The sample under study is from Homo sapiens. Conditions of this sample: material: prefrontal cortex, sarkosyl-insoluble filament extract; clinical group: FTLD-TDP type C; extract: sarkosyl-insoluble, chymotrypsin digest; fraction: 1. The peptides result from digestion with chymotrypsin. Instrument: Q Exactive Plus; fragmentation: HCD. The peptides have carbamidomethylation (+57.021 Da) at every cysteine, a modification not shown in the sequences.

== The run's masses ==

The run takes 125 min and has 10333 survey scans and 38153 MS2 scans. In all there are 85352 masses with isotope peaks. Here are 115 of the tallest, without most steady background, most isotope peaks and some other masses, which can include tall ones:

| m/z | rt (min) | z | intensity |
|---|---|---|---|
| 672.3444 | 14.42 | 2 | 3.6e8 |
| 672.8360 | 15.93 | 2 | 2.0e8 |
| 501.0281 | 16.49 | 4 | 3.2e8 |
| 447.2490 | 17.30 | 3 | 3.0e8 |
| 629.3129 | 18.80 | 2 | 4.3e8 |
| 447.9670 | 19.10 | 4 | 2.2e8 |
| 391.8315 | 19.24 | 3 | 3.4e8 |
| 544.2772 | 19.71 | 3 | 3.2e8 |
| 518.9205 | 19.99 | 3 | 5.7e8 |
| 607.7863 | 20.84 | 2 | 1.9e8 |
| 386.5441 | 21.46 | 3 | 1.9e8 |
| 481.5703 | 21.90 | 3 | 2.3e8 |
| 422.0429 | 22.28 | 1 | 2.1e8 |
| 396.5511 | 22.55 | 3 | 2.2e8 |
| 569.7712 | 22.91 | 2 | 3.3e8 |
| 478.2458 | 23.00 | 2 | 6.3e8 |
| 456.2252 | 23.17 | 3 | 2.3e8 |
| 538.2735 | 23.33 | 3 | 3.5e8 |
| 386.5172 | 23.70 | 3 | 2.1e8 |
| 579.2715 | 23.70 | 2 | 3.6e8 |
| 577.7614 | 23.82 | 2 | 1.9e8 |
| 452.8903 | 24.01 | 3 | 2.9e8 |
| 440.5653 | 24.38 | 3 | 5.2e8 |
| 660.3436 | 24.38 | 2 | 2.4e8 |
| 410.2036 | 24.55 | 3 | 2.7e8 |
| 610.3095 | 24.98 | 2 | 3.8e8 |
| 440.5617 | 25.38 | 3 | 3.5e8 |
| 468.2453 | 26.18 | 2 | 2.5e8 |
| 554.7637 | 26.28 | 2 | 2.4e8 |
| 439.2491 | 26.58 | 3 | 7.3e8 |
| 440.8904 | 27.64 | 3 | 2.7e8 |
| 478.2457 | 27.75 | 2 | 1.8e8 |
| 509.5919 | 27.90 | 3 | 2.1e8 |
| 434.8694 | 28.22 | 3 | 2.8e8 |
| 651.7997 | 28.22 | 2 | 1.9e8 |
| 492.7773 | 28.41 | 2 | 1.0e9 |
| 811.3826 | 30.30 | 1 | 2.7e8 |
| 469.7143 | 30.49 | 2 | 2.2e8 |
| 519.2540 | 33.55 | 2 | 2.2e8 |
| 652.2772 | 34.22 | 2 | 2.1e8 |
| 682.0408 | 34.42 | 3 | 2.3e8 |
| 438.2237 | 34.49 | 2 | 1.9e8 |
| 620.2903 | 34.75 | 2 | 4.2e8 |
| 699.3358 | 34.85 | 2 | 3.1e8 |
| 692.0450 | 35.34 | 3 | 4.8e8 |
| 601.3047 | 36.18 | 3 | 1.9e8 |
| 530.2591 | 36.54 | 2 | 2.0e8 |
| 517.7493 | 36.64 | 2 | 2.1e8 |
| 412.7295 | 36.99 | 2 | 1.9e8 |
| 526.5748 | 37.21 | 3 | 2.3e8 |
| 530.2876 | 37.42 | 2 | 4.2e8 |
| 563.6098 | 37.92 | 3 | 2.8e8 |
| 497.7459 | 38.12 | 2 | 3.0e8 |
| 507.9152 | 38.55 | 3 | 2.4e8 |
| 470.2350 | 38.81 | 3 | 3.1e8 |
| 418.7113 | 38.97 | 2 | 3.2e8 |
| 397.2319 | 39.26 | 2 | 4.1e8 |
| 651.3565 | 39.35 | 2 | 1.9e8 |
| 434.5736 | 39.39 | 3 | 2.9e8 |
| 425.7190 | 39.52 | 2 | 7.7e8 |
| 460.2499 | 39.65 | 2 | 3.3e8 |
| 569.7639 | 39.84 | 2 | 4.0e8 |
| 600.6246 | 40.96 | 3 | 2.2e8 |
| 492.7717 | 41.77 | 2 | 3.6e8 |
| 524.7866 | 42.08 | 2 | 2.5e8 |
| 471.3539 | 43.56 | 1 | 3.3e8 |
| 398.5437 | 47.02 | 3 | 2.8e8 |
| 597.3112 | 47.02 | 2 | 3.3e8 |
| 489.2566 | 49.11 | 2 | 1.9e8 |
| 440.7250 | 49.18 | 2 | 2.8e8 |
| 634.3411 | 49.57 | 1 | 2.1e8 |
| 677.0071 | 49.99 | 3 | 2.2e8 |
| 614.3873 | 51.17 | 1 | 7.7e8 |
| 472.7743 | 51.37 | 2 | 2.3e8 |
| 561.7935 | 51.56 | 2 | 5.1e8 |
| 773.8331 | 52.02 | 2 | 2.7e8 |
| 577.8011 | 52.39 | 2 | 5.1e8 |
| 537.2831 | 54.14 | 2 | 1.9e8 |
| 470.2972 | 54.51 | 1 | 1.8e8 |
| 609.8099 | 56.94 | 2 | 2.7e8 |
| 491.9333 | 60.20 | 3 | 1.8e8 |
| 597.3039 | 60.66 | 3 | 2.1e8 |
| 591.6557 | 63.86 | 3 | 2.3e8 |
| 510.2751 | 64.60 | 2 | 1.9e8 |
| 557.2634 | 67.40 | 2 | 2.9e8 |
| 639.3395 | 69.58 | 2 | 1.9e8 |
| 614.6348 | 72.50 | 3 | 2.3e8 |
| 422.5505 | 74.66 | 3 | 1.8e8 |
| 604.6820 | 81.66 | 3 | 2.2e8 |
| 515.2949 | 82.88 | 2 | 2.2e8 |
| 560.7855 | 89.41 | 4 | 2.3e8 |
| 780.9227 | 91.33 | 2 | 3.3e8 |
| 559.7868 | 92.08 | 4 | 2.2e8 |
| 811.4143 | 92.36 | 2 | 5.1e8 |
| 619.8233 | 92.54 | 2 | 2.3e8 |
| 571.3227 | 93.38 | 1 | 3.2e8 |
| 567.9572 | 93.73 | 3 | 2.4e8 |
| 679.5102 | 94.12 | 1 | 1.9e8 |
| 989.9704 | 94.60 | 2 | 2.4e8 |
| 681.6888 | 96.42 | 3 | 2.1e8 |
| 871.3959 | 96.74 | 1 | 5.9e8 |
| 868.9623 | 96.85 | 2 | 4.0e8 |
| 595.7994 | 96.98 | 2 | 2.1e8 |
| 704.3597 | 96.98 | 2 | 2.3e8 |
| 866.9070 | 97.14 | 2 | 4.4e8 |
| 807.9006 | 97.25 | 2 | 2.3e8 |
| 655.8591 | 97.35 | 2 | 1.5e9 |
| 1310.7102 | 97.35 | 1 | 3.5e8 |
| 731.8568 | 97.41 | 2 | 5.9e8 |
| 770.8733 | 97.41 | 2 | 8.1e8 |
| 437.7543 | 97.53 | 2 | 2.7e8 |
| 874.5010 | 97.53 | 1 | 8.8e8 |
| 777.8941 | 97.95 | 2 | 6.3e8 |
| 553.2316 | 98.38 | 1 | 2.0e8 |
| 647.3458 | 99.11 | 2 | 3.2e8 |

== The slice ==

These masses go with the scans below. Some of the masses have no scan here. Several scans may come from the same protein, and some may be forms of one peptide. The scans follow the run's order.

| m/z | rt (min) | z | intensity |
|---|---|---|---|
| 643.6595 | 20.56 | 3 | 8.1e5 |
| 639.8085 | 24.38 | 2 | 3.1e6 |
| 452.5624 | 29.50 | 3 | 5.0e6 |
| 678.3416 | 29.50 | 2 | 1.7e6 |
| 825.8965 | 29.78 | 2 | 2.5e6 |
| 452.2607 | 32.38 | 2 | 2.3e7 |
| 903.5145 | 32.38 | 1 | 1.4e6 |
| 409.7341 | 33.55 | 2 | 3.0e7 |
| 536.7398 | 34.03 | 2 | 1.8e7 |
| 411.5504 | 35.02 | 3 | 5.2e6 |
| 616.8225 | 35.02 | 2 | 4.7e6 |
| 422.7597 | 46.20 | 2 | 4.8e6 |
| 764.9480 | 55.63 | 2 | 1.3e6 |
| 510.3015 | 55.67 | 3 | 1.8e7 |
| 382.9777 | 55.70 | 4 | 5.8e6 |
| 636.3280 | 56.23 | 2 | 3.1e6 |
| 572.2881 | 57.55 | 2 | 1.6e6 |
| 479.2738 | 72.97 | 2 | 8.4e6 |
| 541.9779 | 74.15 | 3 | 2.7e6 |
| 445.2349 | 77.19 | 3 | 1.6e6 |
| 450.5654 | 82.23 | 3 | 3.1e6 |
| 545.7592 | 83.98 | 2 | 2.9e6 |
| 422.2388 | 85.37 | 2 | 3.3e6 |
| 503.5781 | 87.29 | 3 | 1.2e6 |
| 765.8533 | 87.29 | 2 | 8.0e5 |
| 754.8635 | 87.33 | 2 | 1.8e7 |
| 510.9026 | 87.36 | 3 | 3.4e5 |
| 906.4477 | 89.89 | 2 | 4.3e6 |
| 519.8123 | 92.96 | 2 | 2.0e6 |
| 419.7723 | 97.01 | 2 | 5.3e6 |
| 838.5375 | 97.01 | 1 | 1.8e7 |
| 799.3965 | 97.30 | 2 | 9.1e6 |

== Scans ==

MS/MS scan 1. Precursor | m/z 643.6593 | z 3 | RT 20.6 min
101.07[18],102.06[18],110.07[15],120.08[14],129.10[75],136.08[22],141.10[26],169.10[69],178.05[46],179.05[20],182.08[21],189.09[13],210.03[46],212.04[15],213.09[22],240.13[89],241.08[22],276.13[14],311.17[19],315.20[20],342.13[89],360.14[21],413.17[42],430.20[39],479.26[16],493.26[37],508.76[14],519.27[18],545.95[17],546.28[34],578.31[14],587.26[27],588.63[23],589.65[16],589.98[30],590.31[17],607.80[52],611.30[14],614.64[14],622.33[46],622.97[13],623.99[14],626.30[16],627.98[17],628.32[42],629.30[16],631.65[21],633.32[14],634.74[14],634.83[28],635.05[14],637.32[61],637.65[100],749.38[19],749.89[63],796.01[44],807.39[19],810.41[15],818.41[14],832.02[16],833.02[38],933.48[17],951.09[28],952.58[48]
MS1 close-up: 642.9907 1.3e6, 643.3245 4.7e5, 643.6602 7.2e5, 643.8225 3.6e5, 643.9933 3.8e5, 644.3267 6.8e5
Marked peaks: nothing assigned
Candidate peptides: unassigned

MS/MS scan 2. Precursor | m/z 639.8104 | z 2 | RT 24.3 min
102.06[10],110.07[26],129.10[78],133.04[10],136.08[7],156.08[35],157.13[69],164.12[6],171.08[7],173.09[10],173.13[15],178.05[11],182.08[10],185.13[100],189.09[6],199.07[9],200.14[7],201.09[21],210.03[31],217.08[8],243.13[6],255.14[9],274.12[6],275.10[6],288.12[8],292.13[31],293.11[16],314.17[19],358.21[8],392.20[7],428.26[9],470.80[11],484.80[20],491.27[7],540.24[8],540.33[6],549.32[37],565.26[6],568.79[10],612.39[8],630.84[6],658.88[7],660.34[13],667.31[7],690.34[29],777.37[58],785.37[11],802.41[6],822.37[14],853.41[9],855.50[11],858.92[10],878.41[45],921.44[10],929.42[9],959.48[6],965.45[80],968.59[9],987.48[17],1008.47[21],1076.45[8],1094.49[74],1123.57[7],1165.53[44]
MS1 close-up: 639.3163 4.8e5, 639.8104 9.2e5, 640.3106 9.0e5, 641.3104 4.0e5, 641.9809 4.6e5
Marked peaks:
m/z 292.13: y2
m/z 690.34: y6
m/z 777.37: y7
m/z 878.41: y8
m/z 965.45: y9
m/z 1094.49: y10
m/z 1165.53: y11
m/z 185.13: b2
m/z 314.17: b3
m/z 802.41: b8
m/z 987.48: b10
m/z 274.12: y2-H2O
m/z 565.26: b11-H2O^2+
m/z 157.13: a2
m/z 959.48: a10
m/z 171.08: int. ST-H2O
m/z 173.09: int. AE-CO
m/z 189.09: int. ST
m/z 199.07: int. ES-H2O
m/z 201.09: int. AE
m/z 217.08: int. ES
m/z 288.12: int. AES
m/z 102.06: imm E
m/z 133.04: imm C(cam)
Candidate peptides:
1. IAESTSGRGQCL (very high)

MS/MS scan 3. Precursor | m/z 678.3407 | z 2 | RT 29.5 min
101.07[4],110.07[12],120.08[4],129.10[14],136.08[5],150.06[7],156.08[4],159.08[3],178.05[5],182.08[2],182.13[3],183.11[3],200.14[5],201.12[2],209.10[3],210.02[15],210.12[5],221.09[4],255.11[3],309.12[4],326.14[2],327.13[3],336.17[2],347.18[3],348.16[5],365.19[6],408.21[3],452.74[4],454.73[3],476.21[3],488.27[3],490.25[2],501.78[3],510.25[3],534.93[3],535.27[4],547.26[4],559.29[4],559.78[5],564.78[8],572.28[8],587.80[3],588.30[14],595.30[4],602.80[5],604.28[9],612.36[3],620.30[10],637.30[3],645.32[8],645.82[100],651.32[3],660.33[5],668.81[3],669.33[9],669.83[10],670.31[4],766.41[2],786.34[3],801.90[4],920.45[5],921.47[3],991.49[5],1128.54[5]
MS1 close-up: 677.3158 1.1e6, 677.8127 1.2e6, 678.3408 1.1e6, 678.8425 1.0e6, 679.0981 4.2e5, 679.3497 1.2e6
Marked peaks:
m/z 150.06: y1
m/z 221.09: y2
m/z 920.45: y10
m/z 991.49: y11
m/z 1128.54: y12
m/z 564.78: y12^2+
m/z 365.19: b3
m/z 651.32: b7
m/z 210.12: b2-H2O
m/z 347.18: b3-H2O
m/z 348.16: b3-NH3
m/z 452.74: b10-NH3^2+
m/z 501.78: b11-H2O^2+
m/z 559.29: b12-H2O^2+
m/z 559.78: b12-NH3^2+
m/z 595.30: b13-NH3^2+
m/z 101.07: a1
m/z 200.14: a2
m/z 669.83: prec-NH3^2+
m/z 110.07: imm H
Candidate peptides:
1. QVHAGSAKAAVDAM (high)

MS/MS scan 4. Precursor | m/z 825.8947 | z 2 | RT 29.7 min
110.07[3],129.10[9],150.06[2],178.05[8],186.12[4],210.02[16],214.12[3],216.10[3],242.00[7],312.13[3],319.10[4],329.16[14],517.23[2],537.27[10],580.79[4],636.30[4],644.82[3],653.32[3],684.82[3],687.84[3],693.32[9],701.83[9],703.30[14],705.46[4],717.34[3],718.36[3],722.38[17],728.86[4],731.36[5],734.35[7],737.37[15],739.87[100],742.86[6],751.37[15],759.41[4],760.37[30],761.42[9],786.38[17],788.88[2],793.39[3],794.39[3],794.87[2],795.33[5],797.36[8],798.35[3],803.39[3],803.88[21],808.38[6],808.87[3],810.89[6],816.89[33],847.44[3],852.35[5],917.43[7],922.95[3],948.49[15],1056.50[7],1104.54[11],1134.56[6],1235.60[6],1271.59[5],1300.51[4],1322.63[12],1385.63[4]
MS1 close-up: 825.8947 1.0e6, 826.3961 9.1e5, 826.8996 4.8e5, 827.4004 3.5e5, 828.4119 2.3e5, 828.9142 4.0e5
Marked peaks: nothing assigned
Candidate peptides: unassigned

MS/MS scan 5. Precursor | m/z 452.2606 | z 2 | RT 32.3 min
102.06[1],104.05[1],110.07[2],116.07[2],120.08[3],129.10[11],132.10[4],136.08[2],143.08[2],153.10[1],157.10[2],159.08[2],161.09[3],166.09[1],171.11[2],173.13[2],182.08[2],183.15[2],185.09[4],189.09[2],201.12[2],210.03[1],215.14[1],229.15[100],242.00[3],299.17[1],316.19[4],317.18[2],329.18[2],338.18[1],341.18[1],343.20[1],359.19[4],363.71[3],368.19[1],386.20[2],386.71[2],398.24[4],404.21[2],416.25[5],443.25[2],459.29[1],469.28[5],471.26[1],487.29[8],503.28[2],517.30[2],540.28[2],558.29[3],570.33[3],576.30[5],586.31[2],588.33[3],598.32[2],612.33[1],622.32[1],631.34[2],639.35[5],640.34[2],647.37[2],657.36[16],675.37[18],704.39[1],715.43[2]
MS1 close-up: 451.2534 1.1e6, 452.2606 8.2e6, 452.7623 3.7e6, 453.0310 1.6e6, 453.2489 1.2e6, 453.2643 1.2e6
Marked peaks:
m/z 132.10: y1
m/z 229.15: y2
m/z 316.19: y3
m/z 715.43: y7
m/z 189.09: b2
m/z 317.18: b3
m/z 416.25: b4
m/z 517.30: b5
m/z 588.33: b6
m/z 675.37: b7
m/z 338.18: b7^2+
m/z 386.71: b8^2+
m/z 299.17: b3-H2O
m/z 398.24: b4-H2O
m/z 570.33: b6-H2O
m/z 657.36: b7-H2O
m/z 329.18: b7-H2O^2+
m/z 161.09: a2
m/z 647.37: a7
m/z 443.25: prec-H2O^2+
m/z 157.10: int. SP-CO
m/z 159.08: int. AS
m/z 173.13: int. VT-CO
m/z 185.09: int. SP
m/z 201.12: int. VT
m/z 359.19: int. VTAS
Candidate peptides:
1. STKVTASPL (very high)

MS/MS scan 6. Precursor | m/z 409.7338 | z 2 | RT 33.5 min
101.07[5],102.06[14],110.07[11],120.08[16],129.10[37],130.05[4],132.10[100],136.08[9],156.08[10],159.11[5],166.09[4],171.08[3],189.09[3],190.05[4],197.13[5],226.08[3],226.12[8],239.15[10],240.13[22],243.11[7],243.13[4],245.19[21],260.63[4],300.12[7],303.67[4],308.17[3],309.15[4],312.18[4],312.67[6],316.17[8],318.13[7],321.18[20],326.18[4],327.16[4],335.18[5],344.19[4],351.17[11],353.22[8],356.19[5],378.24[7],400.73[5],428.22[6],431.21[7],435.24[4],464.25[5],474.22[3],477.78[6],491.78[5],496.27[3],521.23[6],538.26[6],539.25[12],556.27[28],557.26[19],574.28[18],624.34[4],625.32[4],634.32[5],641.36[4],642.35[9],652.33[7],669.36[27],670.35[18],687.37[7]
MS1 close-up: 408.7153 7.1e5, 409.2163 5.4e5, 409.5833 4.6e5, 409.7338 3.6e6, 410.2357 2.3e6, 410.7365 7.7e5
Marked peaks:
m/z 132.10: y1
m/z 245.19: y2
m/z 574.28: b5
m/z 687.37: b6
m/z 239.15: b2-H2O
m/z 240.13: b2-NH3
m/z 327.16: b3-NH3
m/z 428.22: b4-NH3
m/z 556.27: b5-H2O
m/z 557.26: b5-NH3
m/z 669.36: b6-H2O
m/z 335.18: b6-H2O^2+
m/z 101.07: a1
m/z 400.73: prec-H2O^2+
m/z 171.08: int. ST-H2O
m/z 189.09: int. ST
m/z 243.13: int. EL
m/z 300.12: int. STE-H2O
m/z 318.13: int. STE
m/z 431.21: int. STEL
m/z 102.06: imm E
Candidate peptides:
1. QKSTELL (moderate)

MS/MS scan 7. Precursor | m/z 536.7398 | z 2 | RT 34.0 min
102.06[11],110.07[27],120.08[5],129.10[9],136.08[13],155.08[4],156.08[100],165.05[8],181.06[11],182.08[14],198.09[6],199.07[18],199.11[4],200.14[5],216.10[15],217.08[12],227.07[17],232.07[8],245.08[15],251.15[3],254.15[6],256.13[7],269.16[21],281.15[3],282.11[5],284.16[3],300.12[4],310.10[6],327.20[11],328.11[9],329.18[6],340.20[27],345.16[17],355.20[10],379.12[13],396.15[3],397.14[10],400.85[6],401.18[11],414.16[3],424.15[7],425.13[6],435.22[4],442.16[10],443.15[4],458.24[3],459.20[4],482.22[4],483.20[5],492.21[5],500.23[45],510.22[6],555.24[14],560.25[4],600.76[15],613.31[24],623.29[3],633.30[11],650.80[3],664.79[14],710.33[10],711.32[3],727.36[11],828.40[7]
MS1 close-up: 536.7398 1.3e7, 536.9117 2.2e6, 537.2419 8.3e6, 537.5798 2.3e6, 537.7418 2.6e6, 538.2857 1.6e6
Marked peaks:
m/z 156.08: y1
m/z 269.16: y2
m/z 340.20: y3
m/z 500.23: y4
m/z 613.31: y5
m/z 727.36: y6
m/z 828.40: y7
m/z 245.08: b2
m/z 251.15: y2-H2O
m/z 482.22: y4-H2O
m/z 710.33: y6-NH3
m/z 227.07: b2-H2O
m/z 328.11: b3-H2O
m/z 442.16: b4-H2O
m/z 555.24: b5-H2O
m/z 102.06: a1
m/z 217.08: a2
m/z 198.09: int. TN-H2O
m/z 216.10: int. TN
m/z 232.07: int. CA
m/z 329.18: int. TNL
m/z 345.16: int. LCA
m/z 458.24: int. LCAI
m/z 459.20: int. NLCA
m/z 110.07: imm H
Candidate peptides:
1. EDTNLCAIH (very high)

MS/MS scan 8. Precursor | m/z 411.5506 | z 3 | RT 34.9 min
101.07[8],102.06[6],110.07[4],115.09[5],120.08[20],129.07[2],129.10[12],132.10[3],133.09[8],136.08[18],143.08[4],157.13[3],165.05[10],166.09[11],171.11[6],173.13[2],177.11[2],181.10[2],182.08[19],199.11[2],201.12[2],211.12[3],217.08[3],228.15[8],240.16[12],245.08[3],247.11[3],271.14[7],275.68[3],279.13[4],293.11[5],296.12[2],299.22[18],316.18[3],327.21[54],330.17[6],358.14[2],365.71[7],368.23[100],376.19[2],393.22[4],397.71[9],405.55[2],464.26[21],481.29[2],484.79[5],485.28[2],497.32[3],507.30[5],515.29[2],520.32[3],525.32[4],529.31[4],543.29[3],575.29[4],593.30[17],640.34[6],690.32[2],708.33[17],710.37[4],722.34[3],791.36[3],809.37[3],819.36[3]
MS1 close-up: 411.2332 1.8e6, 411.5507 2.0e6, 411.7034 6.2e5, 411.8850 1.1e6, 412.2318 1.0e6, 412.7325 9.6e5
Marked peaks:
m/z 166.09: y1
m/z 393.22: y3
m/z 464.26: y4
m/z 593.30: y5
m/z 708.33: y6
m/z 809.37: y7
m/z 228.15: b2
m/z 327.21: b3
m/z 525.32: b5
m/z 640.34: b6
m/z 376.19: y3-NH3
m/z 575.29: y5-H2O
m/z 690.32: y6-H2O
m/z 791.36: y7-H2O
m/z 211.12: b2-NH3
m/z 507.30: b5-H2O
m/z 299.22: a3
m/z 497.32: a5
m/z 405.55: prec-H2O^3+
m/z 102.06: imm E
m/z 120.08: imm F
Candidate peptides:
1. RAVPTDEARAF (very high)

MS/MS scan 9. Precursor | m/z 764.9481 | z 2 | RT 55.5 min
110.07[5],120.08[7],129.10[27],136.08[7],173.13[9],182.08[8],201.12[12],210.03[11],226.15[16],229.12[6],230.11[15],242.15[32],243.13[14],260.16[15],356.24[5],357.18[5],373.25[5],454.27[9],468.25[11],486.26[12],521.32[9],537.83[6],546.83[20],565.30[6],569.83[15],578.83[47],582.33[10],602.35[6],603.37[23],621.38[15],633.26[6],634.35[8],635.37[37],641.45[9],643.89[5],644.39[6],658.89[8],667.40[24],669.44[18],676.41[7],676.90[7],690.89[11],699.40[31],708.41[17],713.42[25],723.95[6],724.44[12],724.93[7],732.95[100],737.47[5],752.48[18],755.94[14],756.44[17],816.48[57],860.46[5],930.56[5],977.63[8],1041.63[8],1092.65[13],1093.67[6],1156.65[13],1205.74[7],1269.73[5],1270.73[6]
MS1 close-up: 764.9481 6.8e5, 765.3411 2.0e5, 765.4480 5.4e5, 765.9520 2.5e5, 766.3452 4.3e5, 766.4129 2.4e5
Marked peaks:
m/z 260.16: y2
m/z 373.25: y3
m/z 713.42: y6
m/z 860.46: y7
m/z 356.24: b3
m/z 669.44: b6
m/z 816.48: b7
m/z 1041.63: b9
m/z 521.32: b9^2+
m/z 1156.65: b10
m/z 578.83: b10^2+
m/z 1269.73: b11
m/z 635.37: b11^2+
m/z 699.40: b12^2+
m/z 242.15: y2-H2O
m/z 243.13: y2-NH3
m/z 752.48: b7-CH4SO
m/z 977.63: b9-CH4SO
m/z 1092.65: b10-CH4SO
m/z 569.83: b10-H2O^2+
m/z 1205.74: b11-CH4SO
m/z 690.89: b12-NH3^2+
m/z 641.45: a6
m/z 732.95: prec-CH4SO^2+
m/z 755.94: prec-H2O^2+
m/z 756.44: prec-NH3^2+
m/z 357.18: int. DIQ
m/z 454.27: int. PKDI
m/z 582.33: int. PKDIQ
m/z 1270.73: b11 13C
Candidate peptides:
1. AKRVTIM(+15.99)PKDIQL (very high)

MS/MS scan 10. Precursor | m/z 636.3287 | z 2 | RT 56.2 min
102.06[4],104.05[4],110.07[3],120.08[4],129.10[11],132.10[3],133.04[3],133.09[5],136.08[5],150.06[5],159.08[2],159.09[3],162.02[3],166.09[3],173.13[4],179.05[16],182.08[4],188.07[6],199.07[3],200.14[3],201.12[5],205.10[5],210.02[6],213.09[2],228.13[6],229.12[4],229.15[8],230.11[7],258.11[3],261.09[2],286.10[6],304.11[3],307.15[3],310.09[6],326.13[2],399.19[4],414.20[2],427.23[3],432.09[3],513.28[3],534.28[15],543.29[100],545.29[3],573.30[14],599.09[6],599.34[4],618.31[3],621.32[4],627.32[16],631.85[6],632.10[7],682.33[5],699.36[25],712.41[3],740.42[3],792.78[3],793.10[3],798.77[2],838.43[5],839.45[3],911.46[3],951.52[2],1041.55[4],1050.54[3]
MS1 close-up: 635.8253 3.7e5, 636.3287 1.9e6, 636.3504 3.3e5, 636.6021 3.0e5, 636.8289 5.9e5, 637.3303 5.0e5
Marked peaks:
m/z 205.10: y1
m/z 699.36: y6
m/z 304.11: b3
m/z 573.30: b5
m/z 911.46: b9
m/z 534.28: b10^2+
m/z 682.33: y6-NH3
m/z 838.43: y7-NH3
m/z 951.52: y8-NH3
m/z 199.07: b2-H2O
m/z 286.10: b3-H2O
m/z 399.19: b4-H2O
m/z 1050.54: b10-NH3
m/z 102.06: a1
m/z 627.32: prec-H2O^2+
m/z 159.09: imm W
Candidate peptides:
1. (+42.01)-SSSLRPGPSRW (high)

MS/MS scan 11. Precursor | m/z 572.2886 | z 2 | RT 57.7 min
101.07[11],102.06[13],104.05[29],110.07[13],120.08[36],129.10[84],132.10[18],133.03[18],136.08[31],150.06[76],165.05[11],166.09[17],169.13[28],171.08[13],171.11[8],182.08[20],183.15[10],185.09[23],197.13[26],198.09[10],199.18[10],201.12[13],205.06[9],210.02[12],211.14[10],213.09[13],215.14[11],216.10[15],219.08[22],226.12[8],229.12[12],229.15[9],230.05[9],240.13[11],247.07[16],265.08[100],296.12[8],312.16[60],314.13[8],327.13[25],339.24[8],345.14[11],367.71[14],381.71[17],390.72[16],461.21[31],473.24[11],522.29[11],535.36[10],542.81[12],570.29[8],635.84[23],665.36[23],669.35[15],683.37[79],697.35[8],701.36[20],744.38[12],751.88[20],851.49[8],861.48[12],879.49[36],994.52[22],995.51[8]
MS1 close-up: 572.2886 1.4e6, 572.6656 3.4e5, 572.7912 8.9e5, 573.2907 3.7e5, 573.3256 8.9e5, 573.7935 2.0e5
Marked peaks:
m/z 150.06: y1
m/z 265.08: y2
m/z 461.21: y4
m/z 216.10: b3
m/z 345.14: b4
m/z 473.24: b5
m/z 570.29: b6
m/z 683.37: b7
m/z 390.72: b8^2+
m/z 879.49: b9
m/z 994.52: b10
m/z 247.07: y2-H2O
m/z 198.09: b3-H2O
m/z 327.13: b4-H2O
m/z 665.36: b7-H2O
m/z 381.71: b8-H2O^2+
m/z 861.48: b9-H2O
m/z 169.13: int. PV-CO
m/z 183.15: int. PL-CO
m/z 197.13: int. PV
m/z 211.14: int. PL
m/z 312.16: int. PVD
m/z 339.24: int. KPL
m/z 522.29: int. PLPVD
m/z 102.06: imm E
m/z 104.05: imm M
Candidate peptides:
1. GGTEKPLPVDM (very high)

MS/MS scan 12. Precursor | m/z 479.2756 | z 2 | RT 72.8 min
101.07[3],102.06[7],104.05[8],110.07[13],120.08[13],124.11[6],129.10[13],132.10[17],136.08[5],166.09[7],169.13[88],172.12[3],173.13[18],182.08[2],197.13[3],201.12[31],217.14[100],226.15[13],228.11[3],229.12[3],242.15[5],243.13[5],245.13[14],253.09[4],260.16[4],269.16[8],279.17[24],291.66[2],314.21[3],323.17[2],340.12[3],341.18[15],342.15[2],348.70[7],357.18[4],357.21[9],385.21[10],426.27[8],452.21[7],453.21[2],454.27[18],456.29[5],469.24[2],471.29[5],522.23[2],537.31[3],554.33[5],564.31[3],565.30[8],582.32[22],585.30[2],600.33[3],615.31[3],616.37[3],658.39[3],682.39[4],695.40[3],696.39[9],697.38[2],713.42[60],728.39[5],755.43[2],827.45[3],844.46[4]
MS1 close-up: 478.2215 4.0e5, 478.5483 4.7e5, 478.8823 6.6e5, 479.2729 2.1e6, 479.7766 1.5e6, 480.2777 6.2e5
Against scan 9, the neutral mass is about 571.34 Da lighter. Recurring here: that scan's y2 and y6. Moved by the same mass: scan 9's b7 to 245.13 (b2 here), b10 to 585.30 (b5 here).
Marked peaks:
m/z 132.10: y1
m/z 260.16: y2
m/z 616.37: y5
m/z 713.42: y6
m/z 357.21: y6^2+
m/z 844.46: y7
m/z 245.13: b2
m/z 585.30: b5
m/z 242.15: y2-H2O
m/z 243.13: y2-NH3
m/z 695.40: y6-H2O
m/z 696.39: y6-NH3
m/z 348.70: y6-NH3^2+
m/z 341.18: b6-NH3^2+
m/z 217.14: a2
m/z 357.18: int. DIQ
m/z 454.27: int. PKDI
m/z 582.32: int. PKDIQ
m/z 101.07: imm Q
m/z 104.05: imm M
Candidate peptides:
1. IMPKDIQL (very high)

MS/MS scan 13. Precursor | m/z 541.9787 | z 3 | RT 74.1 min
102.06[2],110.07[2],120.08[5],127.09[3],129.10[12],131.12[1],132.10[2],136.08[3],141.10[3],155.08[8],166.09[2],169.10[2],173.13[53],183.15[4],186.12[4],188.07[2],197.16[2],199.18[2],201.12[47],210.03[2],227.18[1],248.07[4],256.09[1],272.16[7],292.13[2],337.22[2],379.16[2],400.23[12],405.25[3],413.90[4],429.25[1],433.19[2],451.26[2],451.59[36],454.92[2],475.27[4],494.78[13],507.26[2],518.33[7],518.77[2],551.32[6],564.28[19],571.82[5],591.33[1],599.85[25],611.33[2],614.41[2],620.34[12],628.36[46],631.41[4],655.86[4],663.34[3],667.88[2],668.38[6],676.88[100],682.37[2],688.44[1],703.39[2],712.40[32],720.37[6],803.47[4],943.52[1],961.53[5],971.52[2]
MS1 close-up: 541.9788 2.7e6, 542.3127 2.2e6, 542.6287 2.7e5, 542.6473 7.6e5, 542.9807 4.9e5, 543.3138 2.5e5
Marked peaks:
m/z 132.10: y1
m/z 614.41: y5
m/z 451.26: y8^2+
m/z 494.78: y9^2+
m/z 551.32: y10^2+
m/z 599.85: y11^2+
m/z 628.36: y12^2+
m/z 676.88: y13^2+
m/z 451.59: y13^3+
m/z 712.40: y14^2+
m/z 475.27: y14^3+
m/z 201.12: b2
m/z 272.16: b3
m/z 971.52: y9-NH3
m/z 591.33: y11-NH3^2+
m/z 667.88: y13-H2O^2+
m/z 668.38: y13-NH3^2+
m/z 703.39: y14-H2O^2+
m/z 173.13: a2
m/z 127.09: int. PG-CO
m/z 141.10: int. AP-CO
m/z 155.08: int. PG
m/z 169.10: int. AP
m/z 102.06: imm E
Candidate peptides:
1. SLAPGPISGTEGLRRL (very high)

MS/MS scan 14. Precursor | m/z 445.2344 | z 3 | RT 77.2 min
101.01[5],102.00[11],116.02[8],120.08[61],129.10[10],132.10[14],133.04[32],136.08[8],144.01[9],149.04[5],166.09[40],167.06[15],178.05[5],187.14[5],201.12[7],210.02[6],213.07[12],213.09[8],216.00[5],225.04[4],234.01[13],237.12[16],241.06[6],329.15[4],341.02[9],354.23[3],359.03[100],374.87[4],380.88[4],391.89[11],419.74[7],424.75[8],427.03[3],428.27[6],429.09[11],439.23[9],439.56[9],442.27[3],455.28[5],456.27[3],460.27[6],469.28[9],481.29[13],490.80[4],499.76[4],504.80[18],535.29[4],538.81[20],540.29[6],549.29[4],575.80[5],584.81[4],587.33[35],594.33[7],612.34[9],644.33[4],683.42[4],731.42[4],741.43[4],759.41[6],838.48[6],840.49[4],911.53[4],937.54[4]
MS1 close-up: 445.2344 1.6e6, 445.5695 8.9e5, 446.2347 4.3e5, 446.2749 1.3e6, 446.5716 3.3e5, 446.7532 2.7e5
Marked peaks:
m/z 166.09: y1
m/z 237.12: y2
m/z 424.75: y7^2+
m/z 481.29: y8^2+
m/z 538.81: y9^2+
m/z 587.33: y10^2+
m/z 391.89: y10^3+
m/z 499.76: b8^2+
m/z 549.29: b9^2+
m/z 584.81: b10^2+
m/z 540.29: b9-H2O^2+
m/z 575.80: b10-H2O^2+
m/z 133.04: a1
m/z 439.23: prec-H2O^3+
m/z 120.08: imm F
m/z 439.56: prec-H2O^3+ 13C
Candidate peptides:
1. CPDLLRDKVAF (very high)

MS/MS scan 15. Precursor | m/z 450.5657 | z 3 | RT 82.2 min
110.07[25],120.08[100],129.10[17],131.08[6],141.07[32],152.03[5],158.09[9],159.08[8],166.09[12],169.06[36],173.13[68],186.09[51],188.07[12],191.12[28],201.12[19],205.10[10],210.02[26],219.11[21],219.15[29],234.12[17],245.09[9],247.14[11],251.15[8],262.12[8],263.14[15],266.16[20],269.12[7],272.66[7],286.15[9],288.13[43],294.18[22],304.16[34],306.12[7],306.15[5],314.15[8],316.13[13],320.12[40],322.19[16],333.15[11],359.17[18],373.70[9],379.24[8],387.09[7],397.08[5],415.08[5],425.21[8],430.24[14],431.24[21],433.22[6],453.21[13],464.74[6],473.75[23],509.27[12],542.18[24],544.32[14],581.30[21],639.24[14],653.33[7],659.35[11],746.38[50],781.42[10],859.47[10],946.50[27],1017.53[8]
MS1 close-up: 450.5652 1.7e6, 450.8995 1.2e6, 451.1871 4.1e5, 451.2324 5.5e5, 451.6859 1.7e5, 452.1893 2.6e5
Marked peaks:
m/z 166.09: y1
m/z 294.18: y2
m/z 431.24: y3
m/z 544.32: y4
m/z 272.66: y4^2+
m/z 659.35: y5
m/z 746.38: y6
m/z 373.70: y6^2+
m/z 859.47: y7
m/z 430.24: y7^2+
m/z 946.50: y8
m/z 473.75: y8^2+
m/z 1017.53: y9
m/z 509.27: y9^2+
m/z 186.09: b2
m/z 333.15: b3
m/z 464.74: y8-H2O^2+
m/z 169.06: b2-NH3
m/z 316.13: b3-NH3
m/z 158.09: a2
m/z 131.08: int. AS-CO
m/z 141.07: int. AS-H2O
m/z 159.08: int. AS
m/z 173.13: int. SL-CO
m/z 191.12: int. FA-CO
m/z 201.12: int. SL
m/z 219.11: int. FA
m/z 234.12: int. NF-CO
m/z 251.15: int. LH
m/z 262.12: int. NF
m/z 266.16: int. HK
m/z 379.24: int. LHK
m/z 453.21: int. SDLH
m/z 110.07: imm H
m/z 120.08: imm F
Candidate peptides:
1. ANFASLSDLHKF (very high)

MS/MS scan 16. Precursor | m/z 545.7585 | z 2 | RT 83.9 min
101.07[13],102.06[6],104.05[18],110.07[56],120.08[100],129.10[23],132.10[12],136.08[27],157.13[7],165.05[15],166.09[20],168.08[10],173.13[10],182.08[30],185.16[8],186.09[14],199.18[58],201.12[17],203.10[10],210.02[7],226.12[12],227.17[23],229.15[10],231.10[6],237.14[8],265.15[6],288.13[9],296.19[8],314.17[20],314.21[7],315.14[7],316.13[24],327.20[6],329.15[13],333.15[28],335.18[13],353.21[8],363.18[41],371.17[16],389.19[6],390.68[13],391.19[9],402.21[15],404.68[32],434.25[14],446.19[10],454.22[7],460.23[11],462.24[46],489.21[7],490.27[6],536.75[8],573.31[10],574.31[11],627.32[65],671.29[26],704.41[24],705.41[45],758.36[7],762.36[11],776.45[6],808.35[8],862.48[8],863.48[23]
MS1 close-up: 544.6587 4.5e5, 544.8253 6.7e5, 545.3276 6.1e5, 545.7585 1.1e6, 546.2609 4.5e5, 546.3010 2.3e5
Marked peaks:
m/z 166.09: y1
m/z 265.15: y2
m/z 402.21: y3
m/z 627.32: y6
m/z 314.17: y6^2+
m/z 758.36: y7
m/z 186.09: b2
m/z 333.15: b3
m/z 168.08: b2-H2O
m/z 315.14: b3-H2O
m/z 316.13: b3-NH3
m/z 446.19: b4-H2O
m/z 671.29: b7-H2O
m/z 808.35: b8-H2O
m/z 404.68: b8-H2O^2+
m/z 454.22: b9-H2O^2+
m/z 101.07: a1
m/z 536.75: prec-H2O^2+
m/z 226.12: int. PGA
m/z 237.14: int. HV
m/z 363.18: int. PGAH
m/z 462.24: int. PGAHV
m/z 104.05: imm M
m/z 110.07: imm H
m/z 120.08: imm F
Candidate peptides:
1. QGFMPGAHVF (very high)

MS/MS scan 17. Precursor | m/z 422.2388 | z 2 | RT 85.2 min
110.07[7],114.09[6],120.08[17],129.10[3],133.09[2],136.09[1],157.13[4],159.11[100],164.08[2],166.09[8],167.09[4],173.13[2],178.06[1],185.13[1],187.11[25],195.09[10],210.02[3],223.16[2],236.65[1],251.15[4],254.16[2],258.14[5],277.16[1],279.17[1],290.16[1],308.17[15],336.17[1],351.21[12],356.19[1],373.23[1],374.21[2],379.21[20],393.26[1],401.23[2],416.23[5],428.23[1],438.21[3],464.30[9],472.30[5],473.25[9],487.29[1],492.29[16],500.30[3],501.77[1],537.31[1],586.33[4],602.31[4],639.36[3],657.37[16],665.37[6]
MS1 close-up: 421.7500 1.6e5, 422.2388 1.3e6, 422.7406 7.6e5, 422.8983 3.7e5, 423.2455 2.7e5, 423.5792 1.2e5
Marked peaks:
m/z 166.09: y1
m/z 279.17: y2
m/z 416.23: y3
m/z 473.25: y4
m/z 586.33: y5
m/z 657.37: y6
m/z 187.11: b2
m/z 258.14: b3
m/z 159.11: a2
m/z 157.13: int. AI-CO
m/z 167.09: int. GH-CO
m/z 185.13: int. AI
m/z 195.09: int. GH
m/z 223.16: int. HL-CO
m/z 251.15: int. HL
m/z 308.17: int. IGH
m/z 379.21: int. AIGH
m/z 110.07: imm H
m/z 120.08: imm F
Candidate peptides:
1. SVAIGHLF (very high)
Looks chimeric with: KGTSLDPRFVF, charge 3, m/z 422.90; its peaks: b4 374.21, b5 487.29, b6 602.31, y5 665.37

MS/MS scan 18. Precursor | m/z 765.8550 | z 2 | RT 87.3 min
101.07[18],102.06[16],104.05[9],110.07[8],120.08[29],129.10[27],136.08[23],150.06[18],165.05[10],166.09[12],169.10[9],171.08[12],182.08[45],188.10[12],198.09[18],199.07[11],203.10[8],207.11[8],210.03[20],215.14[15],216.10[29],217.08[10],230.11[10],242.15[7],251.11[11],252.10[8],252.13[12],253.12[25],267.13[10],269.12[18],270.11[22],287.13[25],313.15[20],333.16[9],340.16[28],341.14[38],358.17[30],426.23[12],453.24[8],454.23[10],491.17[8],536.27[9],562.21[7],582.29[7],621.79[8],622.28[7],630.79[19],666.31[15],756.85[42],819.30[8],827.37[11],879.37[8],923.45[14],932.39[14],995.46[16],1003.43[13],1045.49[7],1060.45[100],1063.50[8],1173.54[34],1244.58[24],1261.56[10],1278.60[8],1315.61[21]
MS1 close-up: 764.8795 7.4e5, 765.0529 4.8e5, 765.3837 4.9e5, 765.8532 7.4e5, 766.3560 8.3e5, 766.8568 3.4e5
Marked peaks:
m/z 182.08: y1
m/z 253.12: y2
m/z 491.17: y4
m/z 562.21: y5
m/z 819.30: y7
m/z 932.39: y8
m/z 1003.43: y9
m/z 1060.45: y10
m/z 1173.54: y11
m/z 1244.58: y12
m/z 1315.61: y13
m/z 216.10: b2
m/z 287.13: b3
m/z 358.17: b4
m/z 1278.60: b13
m/z 198.09: b2-H2O
m/z 199.07: b2-NH3
m/z 269.12: b3-H2O
m/z 270.11: b3-NH3
m/z 340.16: b4-H2O
m/z 341.14: b4-NH3
m/z 453.24: b5-H2O
m/z 454.23: b5-NH3
m/z 582.29: b7-NH3
m/z 1261.56: b13-NH3
m/z 101.07: a1
m/z 188.10: a2
m/z 756.85: prec-H2O^2+
m/z 230.11: int. SAA
m/z 242.15: int. LQ
m/z 102.06: imm E
m/z 136.08: imm Y
Candidate peptides:
1. QSAAIGALQEASEAY with a sodium ion in place of a proton (+21.982 Da) (unlocalised) (high)

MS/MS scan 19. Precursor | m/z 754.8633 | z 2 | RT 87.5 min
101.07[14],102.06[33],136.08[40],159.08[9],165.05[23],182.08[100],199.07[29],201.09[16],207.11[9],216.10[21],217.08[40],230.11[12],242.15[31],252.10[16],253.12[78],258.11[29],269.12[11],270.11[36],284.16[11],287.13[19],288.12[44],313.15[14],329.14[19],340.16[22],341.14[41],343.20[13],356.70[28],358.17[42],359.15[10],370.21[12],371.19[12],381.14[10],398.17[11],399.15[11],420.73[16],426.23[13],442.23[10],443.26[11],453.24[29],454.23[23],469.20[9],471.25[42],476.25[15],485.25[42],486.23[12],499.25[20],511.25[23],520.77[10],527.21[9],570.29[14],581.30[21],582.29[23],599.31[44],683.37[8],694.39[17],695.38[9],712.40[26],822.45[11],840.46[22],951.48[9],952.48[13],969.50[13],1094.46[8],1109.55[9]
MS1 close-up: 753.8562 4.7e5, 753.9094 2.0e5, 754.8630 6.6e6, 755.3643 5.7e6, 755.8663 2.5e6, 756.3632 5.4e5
Relative to scan 18, the neutral mass is about 21.98 Da lighter. Shared peaks include that scan's b2, b3, b4, y1 and y2.
Marked peaks:
m/z 182.08: y1
m/z 253.12: y2
m/z 216.10: b2
m/z 287.13: b3
m/z 358.17: b4
m/z 471.25: b5
m/z 599.31: b7
m/z 712.40: b8
m/z 840.46: b9
m/z 969.50: b10
m/z 199.07: b2-NH3
m/z 269.12: b3-H2O
m/z 270.11: b3-NH3
m/z 340.16: b4-H2O
m/z 341.14: b4-NH3
m/z 453.24: b5-H2O
m/z 454.23: b5-NH3
m/z 511.25: b6-NH3
m/z 581.30: b7-H2O
m/z 582.29: b7-NH3
m/z 694.39: b8-H2O
m/z 822.45: b9-H2O
m/z 951.48: b10-H2O
m/z 952.48: b10-NH3
m/z 1109.55: b12-H2O
m/z 101.07: a1
m/z 443.26: a5
m/z 159.08: int. SA
m/z 201.09: int. EA
m/z 217.08: int. SE
m/z 230.11: int. SAA
m/z 242.15: int. LQ
m/z 258.11: int. QE
m/z 288.12: int. EAS
m/z 329.14: int. QEA
m/z 343.20: int. SAAI
m/z 359.15: int. ASEA
m/z 370.21: int. GALQ
m/z 371.19: int. LQE
m/z 442.23: int. ALQE
m/z 102.06: imm E
m/z 136.08: imm Y
Candidate peptides:
1. QSAAIGALQEASEAY (very high)

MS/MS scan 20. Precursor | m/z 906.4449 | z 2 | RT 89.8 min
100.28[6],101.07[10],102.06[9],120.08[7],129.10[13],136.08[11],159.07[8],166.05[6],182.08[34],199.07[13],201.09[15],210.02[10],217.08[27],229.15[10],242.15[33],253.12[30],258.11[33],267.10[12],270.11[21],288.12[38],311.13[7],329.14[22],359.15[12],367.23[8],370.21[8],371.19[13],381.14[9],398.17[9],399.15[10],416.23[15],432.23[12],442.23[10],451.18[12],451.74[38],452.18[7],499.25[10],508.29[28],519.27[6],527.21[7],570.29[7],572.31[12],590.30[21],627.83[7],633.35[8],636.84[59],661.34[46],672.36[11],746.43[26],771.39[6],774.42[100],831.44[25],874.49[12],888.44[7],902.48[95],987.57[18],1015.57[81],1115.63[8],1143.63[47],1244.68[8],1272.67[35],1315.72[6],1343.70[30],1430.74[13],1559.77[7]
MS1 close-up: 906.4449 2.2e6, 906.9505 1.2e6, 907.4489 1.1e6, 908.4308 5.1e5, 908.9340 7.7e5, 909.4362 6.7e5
Compared with scan 19, this peptide measures about 303.16 Da heavier. Recurring here: that scan's y1 and y2. Shifted by that mass: scan 19's b2 to 519.27 (b4 here), b3 to 590.30 (b5 here), b4 to 661.34 (b6 here), b5 to 774.42 (b7 here), b7 to 902.48 (b9 here).
Marked peaks:
m/z 182.08: y1
m/z 253.12: y2
m/z 432.23: b3
m/z 519.27: b4
m/z 590.30: b5
m/z 661.34: b6
m/z 774.42: b7
m/z 831.44: b8
m/z 416.23: b8^2+
m/z 902.48: b9
m/z 451.74: b9^2+
m/z 1015.57: b10
m/z 508.29: b10^2+
m/z 1143.63: b11
m/z 572.31: b11^2+
m/z 1272.67: b12
m/z 636.84: b12^2+
m/z 1343.70: b13
m/z 672.36: b13^2+
m/z 1430.74: b14
m/z 1559.77: b15
m/z 451.18: y4-H2O
m/z 627.83: b12-H2O^2+
m/z 771.39: b15-H2O^2+
m/z 633.35: a6
m/z 746.43: a7
m/z 874.49: a9
m/z 987.57: a10
m/z 1115.63: a11
m/z 1244.68: a12
m/z 159.07: int. SA
m/z 199.07: int. SE-H2O
m/z 201.09: int. EA
m/z 217.08: int. SE
m/z 242.15: int. LQ
m/z 258.11: int. QE
m/z 270.11: int. EAS-H2O
m/z 288.12: int. EAS
m/z 311.13: int. QEA-H2O
m/z 329.14: int. QEA
m/z 359.15: int. ASEA
m/z 370.21: int. GALQ
m/z 371.19: int. LQE
m/z 442.23: int. ALQE
m/z 101.07: imm Q
m/z 102.06: imm E
m/z 120.08: imm F
m/z 136.08: imm Y
Candidate peptides:
1. RFQSAAIGALQEASEAY (very high)

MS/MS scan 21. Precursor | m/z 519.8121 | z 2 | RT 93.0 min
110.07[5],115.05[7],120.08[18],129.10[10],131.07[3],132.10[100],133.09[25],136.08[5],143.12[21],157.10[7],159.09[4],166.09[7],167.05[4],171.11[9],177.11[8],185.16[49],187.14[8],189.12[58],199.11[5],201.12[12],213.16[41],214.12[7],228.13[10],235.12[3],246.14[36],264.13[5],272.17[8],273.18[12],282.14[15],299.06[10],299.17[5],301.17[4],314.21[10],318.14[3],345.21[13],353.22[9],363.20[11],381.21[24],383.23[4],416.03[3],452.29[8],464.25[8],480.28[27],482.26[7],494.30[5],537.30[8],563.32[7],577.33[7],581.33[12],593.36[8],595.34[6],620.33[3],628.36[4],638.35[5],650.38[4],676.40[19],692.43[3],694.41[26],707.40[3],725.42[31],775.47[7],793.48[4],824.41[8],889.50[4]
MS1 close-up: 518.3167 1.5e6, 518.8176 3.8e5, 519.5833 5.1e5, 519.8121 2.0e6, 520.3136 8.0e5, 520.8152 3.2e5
Marked peaks:
m/z 132.10: y1
m/z 189.12: y2
m/z 246.14: y3
m/z 345.21: y4
m/z 628.36: y7
m/z 725.42: y8
m/z 213.16: b2
m/z 314.21: b3
m/z 595.34: b6
m/z 694.41: b7
m/z 793.48: b8
m/z 171.11: y2-H2O
m/z 228.13: y3-H2O
m/z 707.40: y8-H2O
m/z 577.33: b6-H2O
m/z 676.40: b7-H2O
m/z 775.47: b8-H2O
m/z 185.16: a2
m/z 115.05: int. GG
m/z 129.10: int. VG-CO
m/z 157.10: int. VG
m/z 199.11: int. TP
m/z 201.12: int. VT
m/z 214.12: int. VGG
m/z 264.13: int. PPS-H2O
m/z 282.14: int. PPS
m/z 381.21: int. PPSV
m/z 383.23: int. PSVV
m/z 480.28: int. PPSVV
m/z 537.30: int. PPSVVG
Candidate peptides:
1. LVTPPSVVGGL (very high)

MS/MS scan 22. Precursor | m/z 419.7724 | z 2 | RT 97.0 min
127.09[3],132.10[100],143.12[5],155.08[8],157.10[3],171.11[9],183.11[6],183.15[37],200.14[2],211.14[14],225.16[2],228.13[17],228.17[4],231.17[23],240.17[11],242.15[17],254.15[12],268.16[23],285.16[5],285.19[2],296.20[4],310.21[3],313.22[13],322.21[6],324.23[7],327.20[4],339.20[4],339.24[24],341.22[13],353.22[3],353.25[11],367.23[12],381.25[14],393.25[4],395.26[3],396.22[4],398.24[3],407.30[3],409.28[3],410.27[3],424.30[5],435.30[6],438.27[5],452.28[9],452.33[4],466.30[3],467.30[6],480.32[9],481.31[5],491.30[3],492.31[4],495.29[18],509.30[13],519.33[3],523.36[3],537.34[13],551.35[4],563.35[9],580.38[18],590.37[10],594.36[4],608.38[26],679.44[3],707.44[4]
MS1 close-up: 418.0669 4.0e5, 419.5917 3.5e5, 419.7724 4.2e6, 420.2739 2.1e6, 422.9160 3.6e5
Marked peaks:
m/z 132.10: y1
m/z 231.17: y2
m/z 157.10: b2
m/z 254.15: b3
m/z 367.23: b4
m/z 480.32: b5
m/z 537.34: b6
m/z 608.38: b7
m/z 707.44: b8
m/z 341.22: y4-H2O
m/z 519.33: b6-H2O
m/z 590.37: b7-H2O
m/z 339.24: a4
m/z 580.38: a7
m/z 679.44: a8
m/z 228.13: int. GAV
m/z 242.15: int. IGA
m/z 268.16: int. GPI
m/z 324.23: int. PII
m/z 381.25: int. GPII
m/z 452.28: int. PIIGA
m/z 551.35: int. PIIGAV
Candidate peptides:
1. VGPIIGAVL (very high)

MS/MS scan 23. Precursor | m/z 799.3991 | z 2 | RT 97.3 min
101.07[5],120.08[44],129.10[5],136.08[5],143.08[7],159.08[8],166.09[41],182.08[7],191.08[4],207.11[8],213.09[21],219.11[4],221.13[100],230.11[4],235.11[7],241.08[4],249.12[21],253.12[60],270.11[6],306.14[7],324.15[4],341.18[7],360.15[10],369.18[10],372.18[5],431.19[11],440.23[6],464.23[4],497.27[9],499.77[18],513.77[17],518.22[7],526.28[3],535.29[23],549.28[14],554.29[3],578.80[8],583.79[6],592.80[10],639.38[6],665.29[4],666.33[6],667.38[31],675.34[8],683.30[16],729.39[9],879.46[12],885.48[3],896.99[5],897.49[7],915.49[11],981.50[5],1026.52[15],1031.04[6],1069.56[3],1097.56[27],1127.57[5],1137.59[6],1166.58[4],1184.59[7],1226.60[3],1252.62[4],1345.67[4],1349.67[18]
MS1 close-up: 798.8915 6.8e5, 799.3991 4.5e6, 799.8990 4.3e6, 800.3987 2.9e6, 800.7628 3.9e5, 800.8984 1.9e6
Marked peaks:
m/z 166.09: y1
m/z 253.12: y2
m/z 324.15: y3
m/z 683.30: y6
m/z 981.50: y9
m/z 1137.59: y11
m/z 1252.62: y12
m/z 1349.67: y13
m/z 675.34: y13^2+
m/z 249.12: b2
m/z 518.22: b5
m/z 915.49: b9
m/z 1127.57: b11
m/z 1345.67: b13
m/z 235.11: y2-H2O
m/z 306.14: y3-H2O
m/z 665.29: y6-H2O
m/z 666.33: y13-H2O^2+
m/z 897.49: b9-H2O
m/z 221.13: a2
m/z 159.08: int. AS
m/z 213.09: int. PN(+0.98)
m/z 219.11: int. FA
m/z 270.11: int. PN(+0.98)G
m/z 360.15: int. FPN(+0.98)
m/z 369.18: int. PN(+0.98)GV
m/z 431.19: int. PDFA
m/z 497.27: int. PN(+0.98)GVK
m/z 554.29: int. PN(+0.98)GVKG
m/z 120.08: imm F
Candidate peptides:
1. TFPN(+0.98)GVKGLPDFASF (very high)

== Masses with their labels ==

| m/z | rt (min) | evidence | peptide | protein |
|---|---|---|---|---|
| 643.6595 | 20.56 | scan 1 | unknown | - |
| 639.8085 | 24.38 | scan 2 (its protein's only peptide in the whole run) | IAESTSGRGQCL | MRPL22 (rests on one peptide) |
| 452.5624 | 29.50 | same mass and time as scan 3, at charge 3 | QVHAGSAKAAVDAM | DECR2 |
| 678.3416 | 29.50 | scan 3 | QVHAGSAKAAVDAM | DECR2 |
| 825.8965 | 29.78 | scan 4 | unknown | - |
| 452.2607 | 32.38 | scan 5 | STKVTASPL | DECR2 |
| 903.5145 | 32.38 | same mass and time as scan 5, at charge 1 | STKVTASPL | DECR2 |
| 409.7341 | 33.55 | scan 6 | QKSTELL (uncertain) | H3-3A (or a close relative), if the peptide is right |
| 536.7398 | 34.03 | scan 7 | EDTNLCAIH | H3-3A (or a close relative) |
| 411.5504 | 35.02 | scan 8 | RAVPTDEARAF | RAB11B (or a close relative) |
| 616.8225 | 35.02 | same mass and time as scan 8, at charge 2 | RAVPTDEARAF | RAB11B (or a close relative) |
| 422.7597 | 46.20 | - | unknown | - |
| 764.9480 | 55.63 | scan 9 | AKRVTIM(+15.99)PKDIQL | H3-3A (or a close relative) |
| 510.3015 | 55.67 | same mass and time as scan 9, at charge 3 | AKRVTIM(+15.99)PKDIQL | H3-3A (or a close relative) |
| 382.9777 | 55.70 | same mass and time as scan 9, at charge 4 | AKRVTIM(+15.99)PKDIQL | H3-3A (or a close relative) |
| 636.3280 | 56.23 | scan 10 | (+42.01)-SSSLRPGPSRW | NUDT19 |
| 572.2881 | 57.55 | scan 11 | GGTEKPLPVDM | AQP4 |
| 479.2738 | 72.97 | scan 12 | IMPKDIQL | H3-3A (or a close relative) |
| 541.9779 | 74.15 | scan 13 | SLAPGPISGTEGLRRL | DECR2 |
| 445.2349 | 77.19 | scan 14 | CPDLLRDKVAF | DECR2 |
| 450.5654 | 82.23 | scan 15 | ANFASLSDLHKF | NUDT19 |
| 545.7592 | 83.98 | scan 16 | QGFMPGAHVF | NUDT19 |
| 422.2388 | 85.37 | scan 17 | SVAIGHLF | AQP4 |
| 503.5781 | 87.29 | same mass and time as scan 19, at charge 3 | QSAAIGALQEASEAY | H3-3A (or a close relative) |
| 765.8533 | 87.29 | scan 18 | QSAAIGALQEASEAY with a sodium ion in place of a proton (+21.982 Da); the site is not settled | H3-3A (or a close relative) |
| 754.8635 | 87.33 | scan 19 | QSAAIGALQEASEAY | H3-3A (or a close relative) |
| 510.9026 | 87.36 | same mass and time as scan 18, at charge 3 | QSAAIGALQEASEAY with a sodium ion in place of a proton (+21.982 Da); the site is not settled | H3-3A (or a close relative) |
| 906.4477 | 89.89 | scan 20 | RFQSAAIGALQEASEAY | H3-3A (or a close relative) |
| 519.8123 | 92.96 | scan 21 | LVTPPSVVGGL | AQP4 |
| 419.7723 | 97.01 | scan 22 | VGPIIGAVL | AQP4 |
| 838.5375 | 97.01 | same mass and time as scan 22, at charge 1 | VGPIIGAVL | AQP4 |
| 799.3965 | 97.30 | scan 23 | TFPN(+0.98)GVKGLPDFASF | DECR2 |

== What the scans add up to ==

- Scans 3, 5, 13, 14 and 23: 5 peptides of Peroxisomal 2,4-dienoyl-CoA reductase [(3E)-enoyl-CoA-producing] (DECR2, Q9NUI1). These scans cover residues 22-32, 175-188, 205-220, 228-236 and 274-288 of its 292 residues.
- Scans 7, 9, 12, 18, 19 and 20: 5 peptides of Histone H3.3 (H3-3A, P84243). These scans cover residues 84-100 and 106-127 of its 136 residues. Each could also come from a close relative. Scan 6 may belong here too.
- Scans 10, 15 and 16: 3 peptides of Acyl-coenzyme A diphosphatase NUDT19 (NUDT19, A8MXV4). These scans cover residues 2-12, 53-62 and 268-279 of its 375 residues.
- Scans 11, 17, 21 and 22: 4 peptides of Aquaporin-4 (AQP4, P55087). These scans cover residues 60-70, 135-145, 196-203 and 235-243 of its 323 residues.